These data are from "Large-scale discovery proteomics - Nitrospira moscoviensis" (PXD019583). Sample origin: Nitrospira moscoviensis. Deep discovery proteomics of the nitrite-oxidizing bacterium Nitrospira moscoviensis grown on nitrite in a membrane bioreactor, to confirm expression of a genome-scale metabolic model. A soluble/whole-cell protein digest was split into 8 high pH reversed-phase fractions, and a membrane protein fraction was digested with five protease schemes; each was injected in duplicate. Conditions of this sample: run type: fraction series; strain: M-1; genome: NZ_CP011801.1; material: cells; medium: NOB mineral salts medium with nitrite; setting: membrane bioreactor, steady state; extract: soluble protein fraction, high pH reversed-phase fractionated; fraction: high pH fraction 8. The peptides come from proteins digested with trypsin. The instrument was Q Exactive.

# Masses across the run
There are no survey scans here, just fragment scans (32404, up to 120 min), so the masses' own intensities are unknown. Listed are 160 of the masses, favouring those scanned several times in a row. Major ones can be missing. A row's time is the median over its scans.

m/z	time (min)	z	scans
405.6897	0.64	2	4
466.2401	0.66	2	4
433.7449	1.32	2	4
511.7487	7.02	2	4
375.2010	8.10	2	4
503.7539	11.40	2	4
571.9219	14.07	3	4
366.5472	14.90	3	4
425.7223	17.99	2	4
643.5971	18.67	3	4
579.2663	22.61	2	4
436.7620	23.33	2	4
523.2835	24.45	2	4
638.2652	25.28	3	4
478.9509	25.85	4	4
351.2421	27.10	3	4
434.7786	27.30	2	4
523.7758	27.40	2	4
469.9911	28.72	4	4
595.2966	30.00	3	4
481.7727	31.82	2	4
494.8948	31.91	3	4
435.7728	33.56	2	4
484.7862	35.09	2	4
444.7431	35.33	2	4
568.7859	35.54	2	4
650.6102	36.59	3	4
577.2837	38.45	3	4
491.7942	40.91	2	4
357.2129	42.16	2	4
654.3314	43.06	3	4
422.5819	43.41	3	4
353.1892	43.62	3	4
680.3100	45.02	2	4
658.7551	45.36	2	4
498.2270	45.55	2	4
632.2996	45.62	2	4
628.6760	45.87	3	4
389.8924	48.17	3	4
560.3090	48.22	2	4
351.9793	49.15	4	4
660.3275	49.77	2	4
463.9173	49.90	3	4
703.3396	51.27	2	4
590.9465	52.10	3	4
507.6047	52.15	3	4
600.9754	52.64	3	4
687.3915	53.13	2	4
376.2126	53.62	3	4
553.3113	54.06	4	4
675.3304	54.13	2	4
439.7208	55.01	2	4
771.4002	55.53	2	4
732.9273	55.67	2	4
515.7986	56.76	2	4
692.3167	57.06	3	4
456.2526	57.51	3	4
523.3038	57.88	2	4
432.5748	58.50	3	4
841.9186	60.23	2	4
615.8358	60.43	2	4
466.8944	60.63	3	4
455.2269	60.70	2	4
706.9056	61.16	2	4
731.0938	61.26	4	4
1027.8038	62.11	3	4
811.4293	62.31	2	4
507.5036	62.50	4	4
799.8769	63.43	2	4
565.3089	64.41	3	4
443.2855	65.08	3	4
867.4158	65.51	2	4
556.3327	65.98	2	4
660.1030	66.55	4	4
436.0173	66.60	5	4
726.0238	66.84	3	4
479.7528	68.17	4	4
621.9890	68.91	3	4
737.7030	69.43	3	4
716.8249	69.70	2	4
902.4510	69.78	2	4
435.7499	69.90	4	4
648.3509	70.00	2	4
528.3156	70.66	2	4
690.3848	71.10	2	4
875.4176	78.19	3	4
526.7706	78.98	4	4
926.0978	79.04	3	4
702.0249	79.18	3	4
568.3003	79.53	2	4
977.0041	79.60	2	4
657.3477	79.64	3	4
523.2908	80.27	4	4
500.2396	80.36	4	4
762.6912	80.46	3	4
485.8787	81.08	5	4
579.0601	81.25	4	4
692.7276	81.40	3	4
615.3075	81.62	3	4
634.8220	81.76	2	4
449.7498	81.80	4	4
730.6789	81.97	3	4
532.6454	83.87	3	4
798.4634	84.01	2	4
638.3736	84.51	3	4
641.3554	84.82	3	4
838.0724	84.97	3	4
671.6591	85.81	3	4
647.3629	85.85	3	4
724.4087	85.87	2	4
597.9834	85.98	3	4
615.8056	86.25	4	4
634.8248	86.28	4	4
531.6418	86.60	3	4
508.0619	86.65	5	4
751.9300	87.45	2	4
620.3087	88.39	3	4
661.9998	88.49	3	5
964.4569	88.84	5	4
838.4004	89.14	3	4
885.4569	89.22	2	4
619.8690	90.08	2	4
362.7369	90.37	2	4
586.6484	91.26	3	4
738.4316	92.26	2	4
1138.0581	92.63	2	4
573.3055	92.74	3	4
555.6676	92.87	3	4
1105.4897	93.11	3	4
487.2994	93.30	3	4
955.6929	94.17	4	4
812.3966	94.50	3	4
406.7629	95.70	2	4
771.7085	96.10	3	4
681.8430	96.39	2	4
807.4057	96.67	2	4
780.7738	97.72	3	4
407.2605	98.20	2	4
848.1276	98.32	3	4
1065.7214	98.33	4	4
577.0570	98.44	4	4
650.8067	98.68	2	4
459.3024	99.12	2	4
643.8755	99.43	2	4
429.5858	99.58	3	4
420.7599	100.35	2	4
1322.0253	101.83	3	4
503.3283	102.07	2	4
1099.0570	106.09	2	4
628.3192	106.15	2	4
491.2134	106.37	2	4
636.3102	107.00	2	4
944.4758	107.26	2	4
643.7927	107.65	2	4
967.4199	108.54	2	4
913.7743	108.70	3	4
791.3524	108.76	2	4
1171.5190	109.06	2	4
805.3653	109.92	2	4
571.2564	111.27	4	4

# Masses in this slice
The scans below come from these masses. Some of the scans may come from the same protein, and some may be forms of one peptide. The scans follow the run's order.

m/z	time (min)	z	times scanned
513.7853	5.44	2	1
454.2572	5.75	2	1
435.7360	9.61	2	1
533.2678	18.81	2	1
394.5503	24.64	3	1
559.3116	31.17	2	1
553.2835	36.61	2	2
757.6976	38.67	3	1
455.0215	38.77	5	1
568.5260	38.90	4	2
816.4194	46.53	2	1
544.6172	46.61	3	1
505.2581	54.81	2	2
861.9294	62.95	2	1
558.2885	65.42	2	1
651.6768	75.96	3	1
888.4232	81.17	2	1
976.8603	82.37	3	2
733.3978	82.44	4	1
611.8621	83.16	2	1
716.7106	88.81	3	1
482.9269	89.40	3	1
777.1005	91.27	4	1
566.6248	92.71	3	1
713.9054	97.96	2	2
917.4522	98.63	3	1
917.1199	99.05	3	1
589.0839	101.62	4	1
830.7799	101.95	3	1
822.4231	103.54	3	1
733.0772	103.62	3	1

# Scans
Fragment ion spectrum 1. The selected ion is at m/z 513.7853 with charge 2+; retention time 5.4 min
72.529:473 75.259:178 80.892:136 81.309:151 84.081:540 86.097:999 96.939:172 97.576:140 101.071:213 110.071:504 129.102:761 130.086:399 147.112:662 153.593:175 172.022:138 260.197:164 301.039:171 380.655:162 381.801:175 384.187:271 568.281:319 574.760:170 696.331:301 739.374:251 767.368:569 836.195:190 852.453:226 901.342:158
Match: RNAPEQALK
Estimated confidence: good, 95%
From: Uncharacterized protein (NITMOv2_1184, A0A0K2G9I3)
What each peak is:
y1 +K 147.112
y2 +L 260.197
b5 568.281
b6 +Q 696.331
b7 +A 767.368
b7(2+) 384.187
y1-18 129.102
y1-17 130.086
y8-18 852.453
a7 739.374
imm. K-17 84.081
imm. L/I 86.097
imm. Q 101.071

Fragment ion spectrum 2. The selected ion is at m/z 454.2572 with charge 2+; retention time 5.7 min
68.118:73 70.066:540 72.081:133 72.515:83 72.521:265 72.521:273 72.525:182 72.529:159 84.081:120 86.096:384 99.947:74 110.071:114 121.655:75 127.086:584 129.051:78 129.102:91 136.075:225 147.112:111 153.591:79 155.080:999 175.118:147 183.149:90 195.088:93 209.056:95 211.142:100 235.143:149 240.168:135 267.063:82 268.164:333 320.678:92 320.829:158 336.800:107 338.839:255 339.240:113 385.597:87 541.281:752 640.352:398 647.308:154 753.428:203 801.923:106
Match: GPLVGHTAR
Estimated confidence: firm, 99%
From: histidine kinase (NITMOv2_0569, A0A0K2G7U8)
What each peak is:
y1 +R 175.118
y5 541.281
y6 +V 640.352
y6(2+) 320.678
y7 +L 753.428
b2 +GP 155.080
b3 +L 268.164
a2 127.086
a3 240.168
int PL-28 183.149
int GH 195.088
int PL 211.142
imm. P 70.066
imm. V 72.081
imm. L/I 86.096
imm. H 110.071

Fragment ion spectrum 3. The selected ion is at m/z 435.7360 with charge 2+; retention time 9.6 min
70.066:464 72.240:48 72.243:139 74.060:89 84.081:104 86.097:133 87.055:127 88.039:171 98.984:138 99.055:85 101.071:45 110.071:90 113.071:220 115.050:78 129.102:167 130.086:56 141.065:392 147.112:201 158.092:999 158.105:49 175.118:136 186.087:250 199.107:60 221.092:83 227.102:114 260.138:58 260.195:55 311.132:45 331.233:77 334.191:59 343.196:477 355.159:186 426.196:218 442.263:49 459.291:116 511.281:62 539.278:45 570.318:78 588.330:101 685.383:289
Match: NAPEQALK
Estimated confidence: firm, 99%
From: Uncharacterized protein (NITMOv2_1184, A0A0K2G9I3)
What each peak is:
y1 +K 147.112
y2 +L 260.195
y3 +A 331.233
y4 +Q 459.291
y5 +E 588.330
y6 +P 685.383
y6(2+) 343.196
b2 +NA 186.087
y1-18 129.102
y1-17 130.086
y4-17 442.263
y5-18 570.318
y6-18(2+) 334.191
a1 87.055
a2 158.092
int PE-28 199.107
int PE 227.102
int PEQ 355.159
int APEQ 426.196
int PEQAL 539.278
imm. P 70.066
imm. K-17 84.081
imm. L/I 86.097
imm. Q 101.071

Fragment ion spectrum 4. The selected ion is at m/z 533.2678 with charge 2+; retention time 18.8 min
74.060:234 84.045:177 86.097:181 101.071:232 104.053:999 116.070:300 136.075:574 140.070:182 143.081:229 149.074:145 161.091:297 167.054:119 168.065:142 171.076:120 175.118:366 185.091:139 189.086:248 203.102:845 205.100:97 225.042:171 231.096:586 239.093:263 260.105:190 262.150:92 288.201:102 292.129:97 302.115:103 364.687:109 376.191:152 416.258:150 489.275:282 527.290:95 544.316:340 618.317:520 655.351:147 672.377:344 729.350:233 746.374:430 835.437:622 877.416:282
Match: TEYQQQLR
Estimated confidence: firm, 99%
From: Uncharacterized protein (NITMOv2_1184, A0A0K2G9I3)
What each peak is:
y1 +R 175.118
y2 +L 288.201
y3 +Q 416.258
y4 +Q 544.316
y5 +Q 672.377
y6 +Y 835.437
b2 +TE 231.096
y4-17 527.290
y5-17 655.351
a1 74.060
a2 203.102
int YQ 292.129
imm. E-18 84.045
imm. L/I 86.097
imm. Q 101.071
imm. Y 136.075
Another precursor seems to contribute: STMQELNSR, 2+, precursor 533.25. Ions: b2 189.086, y2 262.150, y3 376.191, y4 489.275, y5 618.317, y6 746.374, y7 877.416

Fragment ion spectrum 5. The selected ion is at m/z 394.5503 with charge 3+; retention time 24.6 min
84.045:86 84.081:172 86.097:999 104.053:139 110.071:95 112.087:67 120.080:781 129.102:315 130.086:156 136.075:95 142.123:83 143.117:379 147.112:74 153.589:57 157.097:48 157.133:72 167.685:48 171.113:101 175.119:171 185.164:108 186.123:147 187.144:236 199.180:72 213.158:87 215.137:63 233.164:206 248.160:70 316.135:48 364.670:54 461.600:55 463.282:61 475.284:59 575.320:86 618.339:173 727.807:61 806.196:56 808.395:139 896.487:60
Match: FLITEDSKTK
Estimated confidence: firm, 99%
From: Uncharacterized protein (NITMOv2_1184, A0A0K2G9I3)
What each peak is:
y1 +K 147.112
y2 +T 248.160
y4 +SK 463.282
y7 +TED 808.395
b4 475.284
y1-18 129.102
y1-17 130.086
a2 233.164
int IT-28 187.144
int IT 215.137
imm. E-18 84.045
imm. K-17 84.081
imm. L/I 86.097
imm. F 120.080

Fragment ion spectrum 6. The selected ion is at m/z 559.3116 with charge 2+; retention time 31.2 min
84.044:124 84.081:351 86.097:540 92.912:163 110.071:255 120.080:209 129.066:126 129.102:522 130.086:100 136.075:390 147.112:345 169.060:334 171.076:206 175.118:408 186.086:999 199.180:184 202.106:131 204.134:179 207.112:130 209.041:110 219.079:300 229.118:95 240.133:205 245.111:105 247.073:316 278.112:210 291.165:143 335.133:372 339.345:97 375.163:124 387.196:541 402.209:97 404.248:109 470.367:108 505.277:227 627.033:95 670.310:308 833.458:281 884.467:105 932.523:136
Match: GQVGGTLTLGSK
Estimated confidence: firm, 99%
From: histidine kinase (NITMOv2_0569, A0A0K2G7U8)
What each peak is:
y1 +K 147.112
y3 +GS 291.165
y4 +L 404.248
y9 833.458
y10 +V 932.523
b2 +GQ 186.086
b10 884.467
y1-18 129.102
y1-17 130.086
b2-17 169.060
imm. Q-17 84.044
imm. K-17 84.081
imm. L/I 86.097

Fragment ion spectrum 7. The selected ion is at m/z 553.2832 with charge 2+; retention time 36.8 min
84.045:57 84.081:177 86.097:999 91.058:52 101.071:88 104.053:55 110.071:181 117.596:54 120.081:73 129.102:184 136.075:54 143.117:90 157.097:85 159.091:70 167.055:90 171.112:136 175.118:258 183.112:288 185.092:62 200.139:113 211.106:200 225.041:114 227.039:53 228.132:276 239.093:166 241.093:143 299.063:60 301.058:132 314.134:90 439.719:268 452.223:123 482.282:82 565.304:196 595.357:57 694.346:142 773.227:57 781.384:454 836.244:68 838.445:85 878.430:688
Match: LNPSEINYR
Estimated confidence: firm, 99%
From: S-methyl-5'-thioadenosine phosphorylase (mtnP, A0A0K2GHH8)
What each peak is:
y1 +R 175.118
y3 +NY 452.223
y4 +I 565.304
y5 +E 694.346
y6 +S 781.384
y7 +P 878.430
y7(2+) 439.719
b2 +LN 228.132
b2-17 211.106
a2 200.139
int PS-28 157.097
int PS 185.092
int PSE 314.134
imm. E-18 84.045
imm. L/I 86.097
imm. Y 136.075

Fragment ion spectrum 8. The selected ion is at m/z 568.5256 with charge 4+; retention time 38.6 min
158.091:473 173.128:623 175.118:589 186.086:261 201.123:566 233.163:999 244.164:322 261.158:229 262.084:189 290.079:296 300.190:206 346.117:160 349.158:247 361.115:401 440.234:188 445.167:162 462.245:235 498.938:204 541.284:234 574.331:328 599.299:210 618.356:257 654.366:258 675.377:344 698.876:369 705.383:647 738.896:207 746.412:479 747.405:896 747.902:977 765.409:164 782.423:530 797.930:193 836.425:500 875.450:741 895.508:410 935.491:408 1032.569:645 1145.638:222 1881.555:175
Match: NAC[Carbamidomethyl]EAMTPGGHLHIQITQHR
Estimated confidence: firm, 99%
From: histidine kinase (NITMOv2_0569, A0A0K2G7U8)
What each peak is:
y1 +R 175.118
y3 +QH 440.234
y4 +T 541.284
y5 +I 654.366
y6 +Q 782.423
y7 +I 895.508
y8 +H 1032.569
y9 +L 1145.638
y12(2+) +GGH 698.876
y13(2+) +P 747.405
y14(2+) +T 797.930
b2 +NA 186.086
b3 +C[Carbamidomethyl] 346.117
y13-17(2+) 738.896
a2 158.091
int PGGH 349.158
int AC[Carbamidomethyl]E 361.115
int PGGHL 462.245
int PGGHLH 599.299
y13(2+) isotope 747.902
Another precursor seems to contribute: SIVMSGATTIR, 2+, precursor 568.31. Ions: b2 201.123, b3 300.190, y6 618.356, y7 705.383, y8 836.425, y9 935.491

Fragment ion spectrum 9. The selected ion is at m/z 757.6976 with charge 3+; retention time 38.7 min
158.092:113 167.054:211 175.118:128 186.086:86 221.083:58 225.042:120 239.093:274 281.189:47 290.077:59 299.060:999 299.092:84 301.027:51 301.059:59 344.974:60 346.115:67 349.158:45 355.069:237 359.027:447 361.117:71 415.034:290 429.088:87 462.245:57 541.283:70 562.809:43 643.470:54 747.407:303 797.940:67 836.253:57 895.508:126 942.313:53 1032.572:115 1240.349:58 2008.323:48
The same neutral mass as scan 8, in a different charge state and at about the same time. Shared peaks include that scan's b2, b3, y1, y4, y7, y8, y13(2+) and y14(2+).
Match: NAC[Carbamidomethyl]EAMTPGGHLHIQITQHR
Estimated confidence: good, 90%
From: histidine kinase (NITMOv2_0569, A0A0K2G7U8)
What each peak is:
y1 +R 175.118
y4 +TQH 541.283
y7 +IQI 895.508
y8 +H 1032.572
y13(2+) 747.407
y14(2+) +T 797.940
b2 +NA 186.086
b3 +C[Carbamidomethyl] 346.115
a2 158.092
int PGGH 349.158
int AC[Carbamidomethyl]E 361.117
int PGGHL 462.245

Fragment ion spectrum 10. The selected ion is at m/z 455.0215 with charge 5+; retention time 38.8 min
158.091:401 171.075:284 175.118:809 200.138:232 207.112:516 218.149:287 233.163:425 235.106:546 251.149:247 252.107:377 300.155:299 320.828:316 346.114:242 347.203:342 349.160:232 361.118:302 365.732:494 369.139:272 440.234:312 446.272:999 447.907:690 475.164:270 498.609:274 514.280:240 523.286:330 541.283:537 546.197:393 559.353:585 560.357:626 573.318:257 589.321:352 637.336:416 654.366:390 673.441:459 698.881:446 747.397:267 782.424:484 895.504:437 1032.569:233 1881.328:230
Same neutral mass as scan 9, at another charge and at about the same time. The peaks in common include that scan's b3, y1, y4, y7, y8 and y13(2+).
Match: NAC[Carbamidomethyl]EAMTPGGHLHIQITQHR
Estimated confidence: firm, 99%
From: histidine kinase (NITMOv2_0569, A0A0K2G7U8)
What each peak is:
y1 +R 175.118
y3 +QH 440.234
y4 +T 541.283
y5 +I 654.366
y6 +Q 782.424
y7 +I 895.504
y8 +H 1032.569
y12(2+) 698.881
y13(2+) +P 747.397
y13(3+) 498.609
b3 +NAC[Carbamidomethyl] 346.114
b4 +E 475.164
b5 +A 546.197
y5-17 637.336
a2 158.091
int GGH 252.107
int PGGH 349.160
int AC[Carbamidomethyl]E 361.118

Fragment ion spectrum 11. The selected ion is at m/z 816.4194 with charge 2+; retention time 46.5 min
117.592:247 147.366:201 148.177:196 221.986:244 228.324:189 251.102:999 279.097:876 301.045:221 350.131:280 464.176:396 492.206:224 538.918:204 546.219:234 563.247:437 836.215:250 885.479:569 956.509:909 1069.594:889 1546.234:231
Match: DYANVIAPVRADEAK
Estimated confidence: good, 90%
From: histidine kinase (NITMOv2_0569, A0A0K2G7U8)
What each peak is:
y8 885.479
y9 +A 956.509
y10 +I 1069.594
b2 +DY 279.097
b3 +A 350.131
b4 +N 464.176
b5 +V 563.247
b5-17 546.219
a2 251.102

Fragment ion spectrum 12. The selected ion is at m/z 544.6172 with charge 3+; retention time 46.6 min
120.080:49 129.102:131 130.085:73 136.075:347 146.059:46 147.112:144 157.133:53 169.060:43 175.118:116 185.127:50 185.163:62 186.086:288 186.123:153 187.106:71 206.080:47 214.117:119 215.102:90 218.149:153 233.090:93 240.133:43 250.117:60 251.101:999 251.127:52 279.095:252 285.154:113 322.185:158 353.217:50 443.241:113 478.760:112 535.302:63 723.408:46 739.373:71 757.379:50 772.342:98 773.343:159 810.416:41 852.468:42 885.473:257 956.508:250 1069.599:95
The same neutral mass as scan 11, at another charge and at about the same time. The peaks in common include that scan's b2, y8, y9 and y10.
Match: DYANVIAPVRADEAK
Estimated confidence: good, 90%
From: histidine kinase (NITMOv2_0569, A0A0K2G7U8)
What each peak is:
y1 +K 147.112
y2 +A 218.149
y8 885.473
y8(2+) 443.241
y9 +A 956.508
y9(2+) 478.760
y10 +I 1069.599
y10(2+) 535.302
b2 +DY 279.095
y1-18 129.102
y1-17 130.085
a2 251.101
int IA-28 157.133
int IA 185.127
int AN 186.086
int NV-28 186.123
int NV 214.117
int ANV 285.154
imm. Y 136.075

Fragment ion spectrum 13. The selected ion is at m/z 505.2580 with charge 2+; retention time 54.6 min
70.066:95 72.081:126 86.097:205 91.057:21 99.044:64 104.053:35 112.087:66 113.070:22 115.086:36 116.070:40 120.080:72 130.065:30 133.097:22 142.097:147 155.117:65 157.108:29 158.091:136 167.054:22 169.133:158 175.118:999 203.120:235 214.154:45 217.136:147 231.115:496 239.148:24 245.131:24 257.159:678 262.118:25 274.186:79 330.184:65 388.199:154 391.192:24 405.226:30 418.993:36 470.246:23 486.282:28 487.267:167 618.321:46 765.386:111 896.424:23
Match: IMFNLTDR
Estimated confidence: firm, 99%
From: Uncharacterized protein (NITMOv2_1184, A0A0K2G9I3)
What each peak is:
y1 +R 175.118
y3 +TD 391.192
y5 +NL 618.321
y6 +F 765.386
y7 +M 896.424
b2 +IM 245.131
y1-18 157.108
y1-17 158.091
a2 217.136
imm. L/I 86.097
imm. M 104.053
imm. R-17 112.087
imm. F 120.080

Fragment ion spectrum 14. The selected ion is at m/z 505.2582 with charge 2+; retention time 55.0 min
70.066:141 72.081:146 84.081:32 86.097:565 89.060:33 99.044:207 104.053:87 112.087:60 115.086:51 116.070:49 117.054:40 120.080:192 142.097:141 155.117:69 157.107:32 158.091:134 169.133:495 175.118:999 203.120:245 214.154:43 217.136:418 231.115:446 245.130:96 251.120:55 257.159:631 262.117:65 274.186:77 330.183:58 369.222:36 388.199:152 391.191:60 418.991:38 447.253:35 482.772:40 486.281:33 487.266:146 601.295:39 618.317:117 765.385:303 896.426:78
Same precursor as scan 13 and at about the same time. Recurring here: scan 13's b2, y1, y3, y5, y6 and y7.
Match: IMFNLTDR
Estimated confidence: firm, 99%
From: Uncharacterized protein (NITMOv2_1184, A0A0K2G9I3)
What each peak is:
y1 +R 175.118
y3 +TD 391.191
y5 +NL 618.317
y6 +F 765.385
y7 +M 896.426
b2 +IM 245.130
y1-18 157.107
y1-17 158.091
y5-17 601.295
a2 217.136
int FN 262.117
imm. L/I 86.097
imm. M 104.053
imm. R-17 112.087
imm. F 120.080

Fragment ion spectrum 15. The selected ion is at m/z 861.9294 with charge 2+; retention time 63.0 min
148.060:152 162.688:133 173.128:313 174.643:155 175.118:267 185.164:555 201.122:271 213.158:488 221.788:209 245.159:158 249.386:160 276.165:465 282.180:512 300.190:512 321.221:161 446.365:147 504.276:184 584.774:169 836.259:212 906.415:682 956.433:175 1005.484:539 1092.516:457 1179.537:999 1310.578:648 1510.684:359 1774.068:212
Match: LVSLMSSVSGEEVETR
Estimated confidence: firm, 99%
From: Uncharacterized protein (NITMOv2_1184, A0A0K2G9I3)
What each peak is:
y1 +R 175.118
y2 +T 276.165
y4 +VE 504.276
y8 906.415
y9 +V 1005.484
y10 +S 1092.516
y11 +S 1179.537
y12 +M 1310.578
y14 +SL 1510.684
b2 +LV 213.158
b3 +S 300.190
b3-18 282.180
a2 185.164
int SL-28 173.128
int SL 201.122

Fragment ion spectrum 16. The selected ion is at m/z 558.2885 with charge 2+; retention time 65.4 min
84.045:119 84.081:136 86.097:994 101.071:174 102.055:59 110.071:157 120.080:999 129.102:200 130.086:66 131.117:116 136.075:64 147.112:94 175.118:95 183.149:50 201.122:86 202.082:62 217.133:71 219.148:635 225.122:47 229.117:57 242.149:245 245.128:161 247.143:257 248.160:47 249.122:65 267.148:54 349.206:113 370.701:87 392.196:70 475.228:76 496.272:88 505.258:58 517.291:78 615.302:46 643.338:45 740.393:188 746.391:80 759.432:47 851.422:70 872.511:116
Match: VFEPFFTTK
Estimated confidence: firm, 99%
From: histidine kinase (NITMOv2_0569, A0A0K2G7U8)
What each peak is:
y1 +K 147.112
y2 +T 248.160
y3 +T 349.206
y4 +F 496.272
y5 +F 643.338
y6 +P 740.393
y6(2+) 370.701
b2 +VF 247.143
y1-18 129.102
y1-17 130.086
y7-18 851.422
a2 219.148
int PF-28 217.133
int PF 245.128
int FT 249.122
int PFF 392.196
imm. E-18 84.045
imm. K-17 84.081
imm. E 102.055
imm. F 120.080

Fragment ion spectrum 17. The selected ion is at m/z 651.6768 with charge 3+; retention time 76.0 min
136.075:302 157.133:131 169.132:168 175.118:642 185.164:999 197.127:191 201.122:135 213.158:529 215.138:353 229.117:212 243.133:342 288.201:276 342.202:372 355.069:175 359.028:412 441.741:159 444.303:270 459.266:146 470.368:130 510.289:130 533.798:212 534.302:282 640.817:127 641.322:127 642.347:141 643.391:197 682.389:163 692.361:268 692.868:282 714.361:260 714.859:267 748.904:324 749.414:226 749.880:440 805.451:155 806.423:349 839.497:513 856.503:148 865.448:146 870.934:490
Match: VIEIAFTC[Carbamidomethyl]YPVTDLRR
Estimated confidence: firm, 99%
From: Putative Lactoylglutathione lyase (NITMOv2_0453, A0A0K2G7P0)
What each peak is:
y1 +R 175.118
y3 +LR 444.303
y7 856.503
y8(2+) +Y 510.289
y10(2+) +TC[Carbamidomethyl] 640.817
y11(2+) +F 714.361
y12(2+) +A 749.880
y13(2+) +I 806.423
y14(2+) +E 870.934
b2 +VI 213.158
b3 +E 342.202
a2 185.164
int PV-28 169.132
int PV 197.127
int VT 201.122
int IE-28 215.138
int DL 229.117
int IE 243.133
int PVTDLR 682.389
imm. Y 136.075
y10(2+) isotope 641.322
y11(2+) isotope 714.859

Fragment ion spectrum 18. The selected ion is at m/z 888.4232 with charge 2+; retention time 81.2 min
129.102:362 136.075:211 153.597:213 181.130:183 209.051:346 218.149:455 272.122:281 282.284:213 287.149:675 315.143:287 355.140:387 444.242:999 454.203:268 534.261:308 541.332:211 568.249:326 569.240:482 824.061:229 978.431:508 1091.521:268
Match: QWGVDVIGMTNMPEAK
Estimated confidence: good, 90%
From: S-methyl-5'-thioadenosine phosphorylase (mtnP, A0A0K2GHH8)
What each peak is:
y2 +AK 218.149
y4 +PE 444.242
y9 978.431
y10 +I 1091.521
b2 +QW 315.143
y1-18 129.102
b3-17 355.140
b4-17 454.203
b5-18 568.249
a2 287.149
int GVD 272.122

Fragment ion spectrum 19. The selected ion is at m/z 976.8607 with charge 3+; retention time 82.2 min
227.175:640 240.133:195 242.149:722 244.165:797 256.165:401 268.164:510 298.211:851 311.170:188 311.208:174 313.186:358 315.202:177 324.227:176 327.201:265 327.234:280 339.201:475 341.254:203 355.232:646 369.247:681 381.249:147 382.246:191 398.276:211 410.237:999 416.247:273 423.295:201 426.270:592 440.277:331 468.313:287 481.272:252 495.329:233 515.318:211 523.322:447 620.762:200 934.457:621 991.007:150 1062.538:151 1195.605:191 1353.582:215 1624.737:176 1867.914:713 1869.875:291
Match: LLAAVAPAVAALPAC[Carbamidomethyl]GC[Carbamidomethyl]HSALTNAIVTAPK
Estimated confidence: good, 90%
From: S-methyl-5'-thioadenosine phosphorylase (mtnP, A0A0K2GHH8)
What each peak is:
y2 +PK 244.165
y3 +A 315.202
y4 +T 416.247
y5 +V 515.318
y18 1867.914
y18(2+) 934.457
y19(2+) +L 991.007
y24(2+) 1195.605
b2 +LL 227.175
b3 +A 298.211
b4 +A 369.247
b5 +V 468.313
a4 341.254
int APA 240.133
int AAV 242.149
int LAA 256.165
int VAP 268.164
int AAVA 313.186
int AVAP 339.201
int LAAV 355.232
int PAVAA 410.237
int PAVAAL 523.322

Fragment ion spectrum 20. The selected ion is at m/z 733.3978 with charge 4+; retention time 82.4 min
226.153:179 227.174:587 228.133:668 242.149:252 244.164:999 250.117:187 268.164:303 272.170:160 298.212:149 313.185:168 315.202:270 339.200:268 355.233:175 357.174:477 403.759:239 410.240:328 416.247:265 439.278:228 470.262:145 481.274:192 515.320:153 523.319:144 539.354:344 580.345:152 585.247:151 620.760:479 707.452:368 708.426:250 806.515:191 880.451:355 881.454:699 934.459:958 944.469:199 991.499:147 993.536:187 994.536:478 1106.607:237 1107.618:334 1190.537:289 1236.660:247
Match: LLAAVAPAVAALPAC[Carbamidomethyl]GC[Carbamidomethyl]HSALTNAIVTAPK with an M+2 precursor
Estimated confidence: good, 90%
From: S-methyl-5'-thioadenosine phosphorylase (mtnP, A0A0K2GHH8)
What each peak is:
y2 +PK 244.164
y3 +A 315.202
y4 +T 416.247
y5 +V 515.320
y18(2+) 934.459
b2 +LL 227.174
b3 +A 298.212
b6 +AVA 539.354
b8 +PA 707.452
b9 +V 806.515
y2-18 226.153
int AAV 242.149
int VAP 268.164
int AAVA 313.185
int AVAP 339.200
int LAAV 355.233
int PAVAA 410.240
int PAVAAL 523.319

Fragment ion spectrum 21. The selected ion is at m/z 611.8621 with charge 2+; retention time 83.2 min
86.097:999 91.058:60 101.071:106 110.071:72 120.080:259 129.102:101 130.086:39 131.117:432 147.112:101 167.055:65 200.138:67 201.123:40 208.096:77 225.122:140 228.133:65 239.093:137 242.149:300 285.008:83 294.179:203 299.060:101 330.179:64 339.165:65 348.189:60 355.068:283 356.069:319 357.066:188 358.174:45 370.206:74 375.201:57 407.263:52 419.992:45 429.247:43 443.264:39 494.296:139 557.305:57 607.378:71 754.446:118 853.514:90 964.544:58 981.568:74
Match: LQQVFLSIFK
Estimated confidence: firm, 99%
From: histidine kinase (NITMOv2_0569, A0A0K2G7U8)
What each peak is:
y1 +K 147.112
y2 +F 294.179
y3 +I 407.263
y4 +S 494.296
y5 +L 607.378
y6 +F 754.446
y7 +V 853.514
y8 +Q 981.568
b2 +LQ 242.149
b3 +Q 370.206
y1-18 129.102
y1-17 130.086
y8-17 964.544
b2-17 225.122
int QV-28 200.138
int LS 201.123
int QV 228.133
int FLS-18 330.179
int FLS 348.189
int QVF 375.201
imm. L/I 86.097
imm. Q 101.071
imm. F 120.080

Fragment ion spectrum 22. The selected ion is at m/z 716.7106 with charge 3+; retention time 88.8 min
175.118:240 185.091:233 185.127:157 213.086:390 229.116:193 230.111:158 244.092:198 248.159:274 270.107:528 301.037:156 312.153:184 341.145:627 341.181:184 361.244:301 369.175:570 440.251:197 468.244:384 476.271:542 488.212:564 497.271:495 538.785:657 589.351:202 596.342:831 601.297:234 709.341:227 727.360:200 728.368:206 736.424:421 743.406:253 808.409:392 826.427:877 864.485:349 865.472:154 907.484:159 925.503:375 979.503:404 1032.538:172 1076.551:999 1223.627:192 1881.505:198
Match: ESIKPGDVVFPDQFIDLTK
Estimated confidence: firm, 99%
From: S-methyl-5'-thioadenosine phosphorylase (mtnP, A0A0K2GHH8)
What each peak is:
y2 +TK 248.159
y3 +L 361.244
y4 +D 476.271
y5 +I 589.351
y6 +F 736.424
y7 +Q 864.485
y8 +D 979.503
y9 +P 1076.551
y9(2+) 538.785
y10 +F 1223.627
b7 727.360
b8 +V 826.427
b9 +V 925.503
b3-18 312.153
b4-18 440.251
b7-18 709.341
b8-18 808.409
b9-18 907.484
int PD-28 185.091
int PD 213.086
int ID 229.116
int DQ 244.092
int PGD 270.107
int PDQ 341.145
int PGDV 369.175
int PGDVV 468.244
int FPDQ 488.212
int PDQFI 601.297

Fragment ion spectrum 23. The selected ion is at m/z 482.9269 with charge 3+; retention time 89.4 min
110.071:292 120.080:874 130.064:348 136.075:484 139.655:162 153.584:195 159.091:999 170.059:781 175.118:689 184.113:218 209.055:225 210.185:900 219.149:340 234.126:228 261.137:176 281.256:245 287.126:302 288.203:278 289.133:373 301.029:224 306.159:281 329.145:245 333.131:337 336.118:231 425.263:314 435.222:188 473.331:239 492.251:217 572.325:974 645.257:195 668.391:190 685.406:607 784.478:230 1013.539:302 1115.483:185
Match: WFVNDVIFHLR with an M+1 precursor
Estimated confidence: firm, 99%
From: Solute-binding protein family 3/N-terminal domain-containing protein (NITMOv2_3202, A0A0K2GF71)
What each peak is:
y1 +R 175.118
y2 +L 288.203
y3 +H 425.263
y4 +F 572.325
y5 +I 685.406
y6 +V 784.478
y8 +ND 1013.539
y5-17 668.391
b5-17 645.257
a2 306.159
int VND 329.145
imm. H 110.071
imm. F 120.080
imm. W 159.091

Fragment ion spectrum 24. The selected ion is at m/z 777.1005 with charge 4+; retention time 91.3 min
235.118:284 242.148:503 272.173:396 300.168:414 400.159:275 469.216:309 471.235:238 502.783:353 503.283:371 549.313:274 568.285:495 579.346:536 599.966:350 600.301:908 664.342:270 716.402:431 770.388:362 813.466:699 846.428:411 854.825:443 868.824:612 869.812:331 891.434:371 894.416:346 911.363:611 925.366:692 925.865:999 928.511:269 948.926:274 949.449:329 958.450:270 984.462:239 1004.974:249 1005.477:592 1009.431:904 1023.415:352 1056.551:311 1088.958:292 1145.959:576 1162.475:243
Match: no confident match

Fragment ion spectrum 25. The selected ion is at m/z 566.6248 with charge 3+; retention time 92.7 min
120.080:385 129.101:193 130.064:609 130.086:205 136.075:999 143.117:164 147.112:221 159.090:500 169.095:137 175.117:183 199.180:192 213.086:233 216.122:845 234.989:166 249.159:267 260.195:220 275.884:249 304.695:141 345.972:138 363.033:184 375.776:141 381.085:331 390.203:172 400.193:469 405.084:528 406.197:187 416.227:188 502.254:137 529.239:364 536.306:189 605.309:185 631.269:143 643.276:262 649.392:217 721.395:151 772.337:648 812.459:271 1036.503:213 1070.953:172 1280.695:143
Match: RQDEWGIYLEFLK with an M+1 precursor
Estimated confidence: firm, 99%
From: Uncharacterized protein (NITMOv2_1184, A0A0K2G9I3)
What each peak is:
y1 +K 147.112
y2 +L 260.195
y4 +EF 536.306
y5 +L 649.392
y6 +Y 812.459
b3 +RQD 400.193
b4 +E 529.239
b6 +WG 772.337
y1-18 129.101
y1-17 130.086
int LEF 390.203
int YLE 406.197
imm. F 120.080
imm. Y 136.075
imm. W 159.090

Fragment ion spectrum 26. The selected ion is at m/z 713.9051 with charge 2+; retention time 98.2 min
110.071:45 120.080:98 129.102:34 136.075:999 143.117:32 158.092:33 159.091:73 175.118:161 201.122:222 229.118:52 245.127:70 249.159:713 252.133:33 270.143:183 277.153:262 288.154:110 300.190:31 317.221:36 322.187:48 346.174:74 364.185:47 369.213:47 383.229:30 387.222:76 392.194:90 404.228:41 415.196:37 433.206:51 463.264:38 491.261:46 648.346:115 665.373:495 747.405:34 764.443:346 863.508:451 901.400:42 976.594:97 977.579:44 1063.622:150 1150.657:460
Match: YLSSLVVPFFVR
Estimated confidence: firm, 99%
From: histidine kinase (NITMOv2_0569, A0A0K2G7U8)
What each peak is:
y1 +R 175.118
y5 665.373
y6 +V 764.443
y7 +V 863.508
y8 +L 976.594
y9 +S 1063.622
y10 +S 1150.657
b2 +YL 277.153
b3 +S 364.185
y1-17 158.092
y3-17 404.228
y5-17 648.346
b3-18 346.174
b4-18 433.206
a2 249.159
int LS 201.122
int PF 245.127
int LSS-18 270.143
int LSS 288.154
int SLV 300.190
int SSLV 387.222
int PFF 392.194
int VPFF 491.261
imm. F 120.080
imm. Y 136.075

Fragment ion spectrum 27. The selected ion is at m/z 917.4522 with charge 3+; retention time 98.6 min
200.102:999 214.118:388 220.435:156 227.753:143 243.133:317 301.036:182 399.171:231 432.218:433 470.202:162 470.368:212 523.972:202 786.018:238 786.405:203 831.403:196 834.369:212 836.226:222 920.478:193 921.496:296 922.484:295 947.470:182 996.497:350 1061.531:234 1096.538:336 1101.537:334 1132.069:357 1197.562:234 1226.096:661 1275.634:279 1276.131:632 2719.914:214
Match: AQVGMAAEPFRPFVFPAVWTDEGAR with an M+1 precursor
Estimated confidence: good, 90%
From: Solute-binding protein family 3/N-terminal domain-containing protein (NITMOv2_3202, A0A0K2GF71)
What each peak is:
y4 432.218
y7 +WTD 834.369
y10 +PAV 1101.537
y17(2+) 996.497
y19(2+) +AE 1096.538
y20(2+) +A 1132.069
y22(2+) +GM 1226.096
y23(2+) +V 1275.634
b2 +AQ 200.102
b5-17 470.202
y23(2+) isotope 1276.131

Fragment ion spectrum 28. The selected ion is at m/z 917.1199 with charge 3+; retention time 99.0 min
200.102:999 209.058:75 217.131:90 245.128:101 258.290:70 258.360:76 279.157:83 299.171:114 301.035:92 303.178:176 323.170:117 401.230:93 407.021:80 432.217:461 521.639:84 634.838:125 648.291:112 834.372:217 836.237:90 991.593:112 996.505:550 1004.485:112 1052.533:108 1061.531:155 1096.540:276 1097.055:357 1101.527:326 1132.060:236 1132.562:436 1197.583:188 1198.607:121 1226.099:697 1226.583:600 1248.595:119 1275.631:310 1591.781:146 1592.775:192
Match: AQVGMAAEPFRPFVFPAVWTDEGAR
Estimated confidence: firm, 99%
From: Solute-binding protein family 3/N-terminal domain-containing protein (NITMOv2_3202, A0A0K2GF71)
What each peak is:
y3 +GAR 303.178
y4 +E 432.217
y6 +TD 648.291
y7 +W 834.372
y9 +AV 1004.485
y10 +P 1101.527
y11 +F 1248.595
y14 +PFV 1591.781
y17(2+) +PFR 996.505
y19(2+) +AE 1096.540
y20(2+) +A 1132.060
y21(2+) +M 1197.583
y22(2+) +G 1226.099
y23(2+) +V 1275.631
b2 +AQ 200.102
b3 +V 299.171
int PF-28 217.131
int PF 245.128
int PFR 401.230
y20(2+) isotope 1132.562
y14 isotope 1592.775

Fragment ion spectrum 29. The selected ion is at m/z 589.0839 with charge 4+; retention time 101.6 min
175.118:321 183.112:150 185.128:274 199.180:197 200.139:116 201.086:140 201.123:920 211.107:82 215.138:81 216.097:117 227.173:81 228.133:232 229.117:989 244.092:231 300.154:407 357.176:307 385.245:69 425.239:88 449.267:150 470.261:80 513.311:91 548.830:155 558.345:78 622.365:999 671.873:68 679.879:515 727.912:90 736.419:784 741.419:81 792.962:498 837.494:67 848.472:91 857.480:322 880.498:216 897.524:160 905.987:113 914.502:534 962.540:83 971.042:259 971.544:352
Match: VEAILNEILDFAKPLELNRR
Estimated confidence: firm, 99%
From: histidine kinase (NITMOv2_0569, A0A0K2G7U8)
What each peak is:
y1 +R 175.118
y4 +LNR 558.345
y7 +PLE 897.524
y7(2+) 449.267
y8(2+) +K 513.311
y9(2+) +A 548.830
y10(2+) +F 622.365
y11(2+) +D 679.879
y12(2+) +L 736.419
y13(2+) +I 792.962
y14(2+) +E 857.480
y15(2+) +N 914.502
y16(2+) +L 971.042
b2 +VE 229.117
b3 +A 300.154
y7-17 880.498
y12-17(2+) 727.912
y14-18(2+) 848.472
y15-17(2+) 905.987
y16-17(2+) 962.540
b2-18 211.107
a2 201.123
int AI 185.128
int IL-28 199.180
int AK 200.139
int EA 201.086
int NE-28 216.097
int IL 227.173
int LN 228.133
int NE 244.092
int LNE 357.176
int ILNE 470.261
y16(2+) isotope 971.544

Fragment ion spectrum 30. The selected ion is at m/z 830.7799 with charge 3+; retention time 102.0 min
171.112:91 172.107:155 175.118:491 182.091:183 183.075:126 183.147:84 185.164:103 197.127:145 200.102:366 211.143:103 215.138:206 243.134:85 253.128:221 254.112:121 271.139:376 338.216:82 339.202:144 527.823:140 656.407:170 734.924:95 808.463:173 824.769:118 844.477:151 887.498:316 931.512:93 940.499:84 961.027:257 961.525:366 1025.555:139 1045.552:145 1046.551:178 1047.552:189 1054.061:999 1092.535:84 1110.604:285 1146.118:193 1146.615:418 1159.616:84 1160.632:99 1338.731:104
Match: QAAIGEFSAFLATEIREPLASIR
Estimated confidence: firm, 99%
From: histidine kinase (NITMOv2_0569, A0A0K2G7U8)
What each peak is:
y1 +R 175.118
y6 656.407
y9(2+) +IRE 527.823
y13(2+) 734.924
y14(2+) +F 808.463
y16(2+) +SA 887.498
y17(2+) +F 961.027
y18(2+) +E 1025.555
y19(2+) +G 1054.061
y20(2+) +I 1110.604
y21(2+) +A 1146.118
b2 +QA 200.102
b3 +A 271.139
y12-17 1338.731
y19-17(2+) 1045.552
b2-18 182.091
b2-17 183.075
b3-18 253.128
b3-17 254.112
a2 172.107
precursor-18(3+) 824.769
int IG 171.112
int PL-28 183.147
int PL 211.143
int EI-28 215.138
int EI 243.134
y17(2+) isotope 961.525
y21(2+) isotope 1146.615

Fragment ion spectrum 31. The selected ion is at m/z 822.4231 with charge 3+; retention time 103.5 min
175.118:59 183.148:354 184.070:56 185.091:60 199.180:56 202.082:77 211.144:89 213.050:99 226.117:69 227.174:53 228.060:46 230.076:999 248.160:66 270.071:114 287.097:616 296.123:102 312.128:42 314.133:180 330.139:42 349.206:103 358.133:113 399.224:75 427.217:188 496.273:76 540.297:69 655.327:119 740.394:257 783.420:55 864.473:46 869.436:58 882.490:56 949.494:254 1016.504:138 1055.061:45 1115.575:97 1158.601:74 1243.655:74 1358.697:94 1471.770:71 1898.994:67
Compared with scan 16, the neutral mass is about 1349.69 Da heavier. Recurring here: scan 16's y2, y3, y4 and y6.
Match: NDGAPIPSEILDKVFEPFFTTK
Estimated confidence: firm, 99%
From: histidine kinase (NITMOv2_0569, A0A0K2G7U8)
What each peak is:
y2 +TK 248.160
y3 +T 349.206
y4 +F 496.273
y6 +PF 740.394
y7 +E 869.436
y8 +F 1016.504
y9 +V 1115.575
y10 +K 1243.655
y11 +D 1358.697
y12 +L 1471.770
y16(2+) 949.494
b2 +ND 230.076
b3 +G 287.097
b4 +A 358.133
b2-17 213.050
b3-17 270.071
a2 202.082
a4 330.139
int PI-28 183.148
int PS 185.091
int IL-28 199.180
int PI 211.144
int GAP 226.117
int IL 227.174
int PSE-18 296.123
int PSE 314.133
int IPSE 427.217
int PSEIL 540.297
int PSEILD 655.327

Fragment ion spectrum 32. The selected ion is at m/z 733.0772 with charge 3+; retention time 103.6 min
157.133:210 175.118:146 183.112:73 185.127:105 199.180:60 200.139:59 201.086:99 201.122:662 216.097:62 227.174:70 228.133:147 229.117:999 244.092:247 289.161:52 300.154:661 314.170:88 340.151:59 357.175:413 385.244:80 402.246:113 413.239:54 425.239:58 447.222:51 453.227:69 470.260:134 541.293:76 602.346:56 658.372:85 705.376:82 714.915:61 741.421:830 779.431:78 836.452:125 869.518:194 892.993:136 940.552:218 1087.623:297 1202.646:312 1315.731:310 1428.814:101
Relative to scan 29, this peptide measures about 156.10 Da lighter. Shared peaks include that scan's b2, b3 and y1. Moved by the same mass, divided by the ion's charge: scan 29's y4 to 402.246 (y3 here), y7 to 741.421 (y6 here), y12(2+) to 658.372 (y11(2+) here), y13(2+) to 714.915 (y12(2+) here), y14(2+) to 779.431 (y13(2+) here).
Match: VEAILNEILDFAKPLELNR
Estimated confidence: firm, 99%
From: histidine kinase (NITMOv2_0569, A0A0K2G7U8)
What each peak is:
y1 +R 175.118
y2 +N 289.161
y3 +L 402.246
y6 +PLE 741.421
y7 +K 869.518
y8 +A 940.552
y9 +F 1087.623
y10 +D 1202.646
y11 +L 1315.731
y11(2+) 658.372
y12 +I 1428.814
y12(2+) 714.915
y13(2+) +E 779.431
y14(2+) +N 836.452
y15(2+) +L 892.993
b2 +VE 229.117
b3 +A 300.154
b4 +I 413.239
a2 201.122
a4 385.244
int AI-28 157.133
int AI 185.127
int IL-28 199.180
int AK 200.139
int EA 201.086
int NE-28 216.097
int IL 227.174
int LN 228.133
int NE 244.092
int EAI 314.170
int LNE 357.175
int LDFA 447.222
int ILNE 470.260

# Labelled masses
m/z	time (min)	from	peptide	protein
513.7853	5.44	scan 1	RNAPEQALK	Uncharacterized protein (A0A0K2G9I3)
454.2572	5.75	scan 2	GPLVGHTAR	histidine kinase (A0A0K2G7U8)
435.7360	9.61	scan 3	NAPEQALK	Uncharacterized protein (A0A0K2G9I3)
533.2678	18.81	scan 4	TEYQQQLR	Uncharacterized protein (A0A0K2G9I3)
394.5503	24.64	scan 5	FLITEDSKTK	Uncharacterized protein (A0A0K2G9I3)
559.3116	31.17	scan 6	GQVGGTLTLGSK	histidine kinase (A0A0K2G7U8)
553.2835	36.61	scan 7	LNPSEINYR	mtnP
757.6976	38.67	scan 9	NAC[Carbamidomethyl]EAMTPGGHLHIQITQHR	histidine kinase (A0A0K2G7U8)
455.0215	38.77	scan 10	NAC[Carbamidomethyl]EAMTPGGHLHIQITQHR	histidine kinase (A0A0K2G7U8)
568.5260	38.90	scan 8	NAC[Carbamidomethyl]EAMTPGGHLHIQITQHR	histidine kinase (A0A0K2G7U8)
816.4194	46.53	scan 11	DYANVIAPVRADEAK	histidine kinase (A0A0K2G7U8)
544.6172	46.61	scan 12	DYANVIAPVRADEAK	histidine kinase (A0A0K2G7U8)
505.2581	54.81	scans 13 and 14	IMFNLTDR	Uncharacterized protein (A0A0K2G9I3)
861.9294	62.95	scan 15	LVSLMSSVSGEEVETR	Uncharacterized protein (A0A0K2G9I3)
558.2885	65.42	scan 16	VFEPFFTTK	histidine kinase (A0A0K2G7U8)
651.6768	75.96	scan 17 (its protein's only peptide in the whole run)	VIEIAFTC[Carbamidomethyl]YPVTDLRR	Putative Lactoylglutathione lyase (A0A0K2G7P0) (rests on one peptide)
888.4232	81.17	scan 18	QWGVDVIGMTNMPEAK	mtnP
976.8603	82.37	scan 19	LLAAVAPAVAALPAC[Carbamidomethyl]GC[Carbamidomethyl]HSALTNAIVTAPK	mtnP
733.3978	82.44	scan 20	LLAAVAPAVAALPAC[Carbamidomethyl]GC[Carbamidomethyl]HSALTNAIVTAPK with an M+2 precursor	mtnP
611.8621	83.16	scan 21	LQQVFLSIFK	histidine kinase (A0A0K2G7U8)
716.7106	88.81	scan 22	ESIKPGDVVFPDQFIDLTK	mtnP
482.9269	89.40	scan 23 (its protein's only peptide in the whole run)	WFVNDVIFHLR with an M+1 precursor	Solute-binding protein family 3/N-terminal domain-containing protein (A0A0K2GF71) (rests on one peptide)
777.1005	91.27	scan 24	unassigned	-
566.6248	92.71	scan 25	RQDEWGIYLEFLK with an M+1 precursor	Uncharacterized protein (A0A0K2G9I3)
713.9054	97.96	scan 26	YLSSLVVPFFVR	histidine kinase (A0A0K2G7U8)
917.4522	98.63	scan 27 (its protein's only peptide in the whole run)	AQVGMAAEPFRPFVFPAVWTDEGAR with an M+1 precursor	Solute-binding protein family 3/N-terminal domain-containing protein (A0A0K2GF71) (rests on one peptide)
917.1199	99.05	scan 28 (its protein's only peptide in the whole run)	AQVGMAAEPFRPFVFPAVWTDEGAR	Solute-binding protein family 3/N-terminal domain-containing protein (A0A0K2GF71) (rests on one peptide)
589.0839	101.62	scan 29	VEAILNEILDFAKPLELNRR	histidine kinase (A0A0K2G7U8)
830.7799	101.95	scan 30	QAAIGEFSAFLATEIREPLASIR	histidine kinase (A0A0K2G7U8)
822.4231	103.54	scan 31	NDGAPIPSEILDKVFEPFFTTK	histidine kinase (A0A0K2G7U8)
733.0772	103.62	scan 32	VEAILNEILDFAKPLELNR	histidine kinase (A0A0K2G7U8)

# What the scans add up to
- Scans 1, 3, 4, 5, 13, 14, 15 and 25: 7 peptides of Uncharacterized protein (NITMOv2_1184, A0A0K2G9I3). These scans cover residues 6-13, 32-40, 43-63, 126-135 and 210-225 of its 277 residues.
- Scans 2, 6, 8, 9, 10, 11, 12, 16, 21, 26, 29, 30, 31 and 32: 11 peptides of histidine kinase (NITMOv2_0569, A0A0K2G7U8). These scans cover residues 63-71, 303-326, 389-411, 441-460, 489-533 and 546-567 of its 627 residues.
- Scans 7, 18, 19, 20 and 22: 4 peptides of S-methyl-5'-thioadenosine phosphorylase (mtnP, A0A0K2GHH8). These scans cover residues 67-75, 100-118, 183-198 and 245-274 of its 299 residues.
- Scans 23, 27 and 28: 2 peptides of Solute-binding protein family 3/N-terminal domain-containing protein (NITMOv2_3202, A0A0K2GF71). These scans cover residues 73-97 and 302-312 of its 362 residues.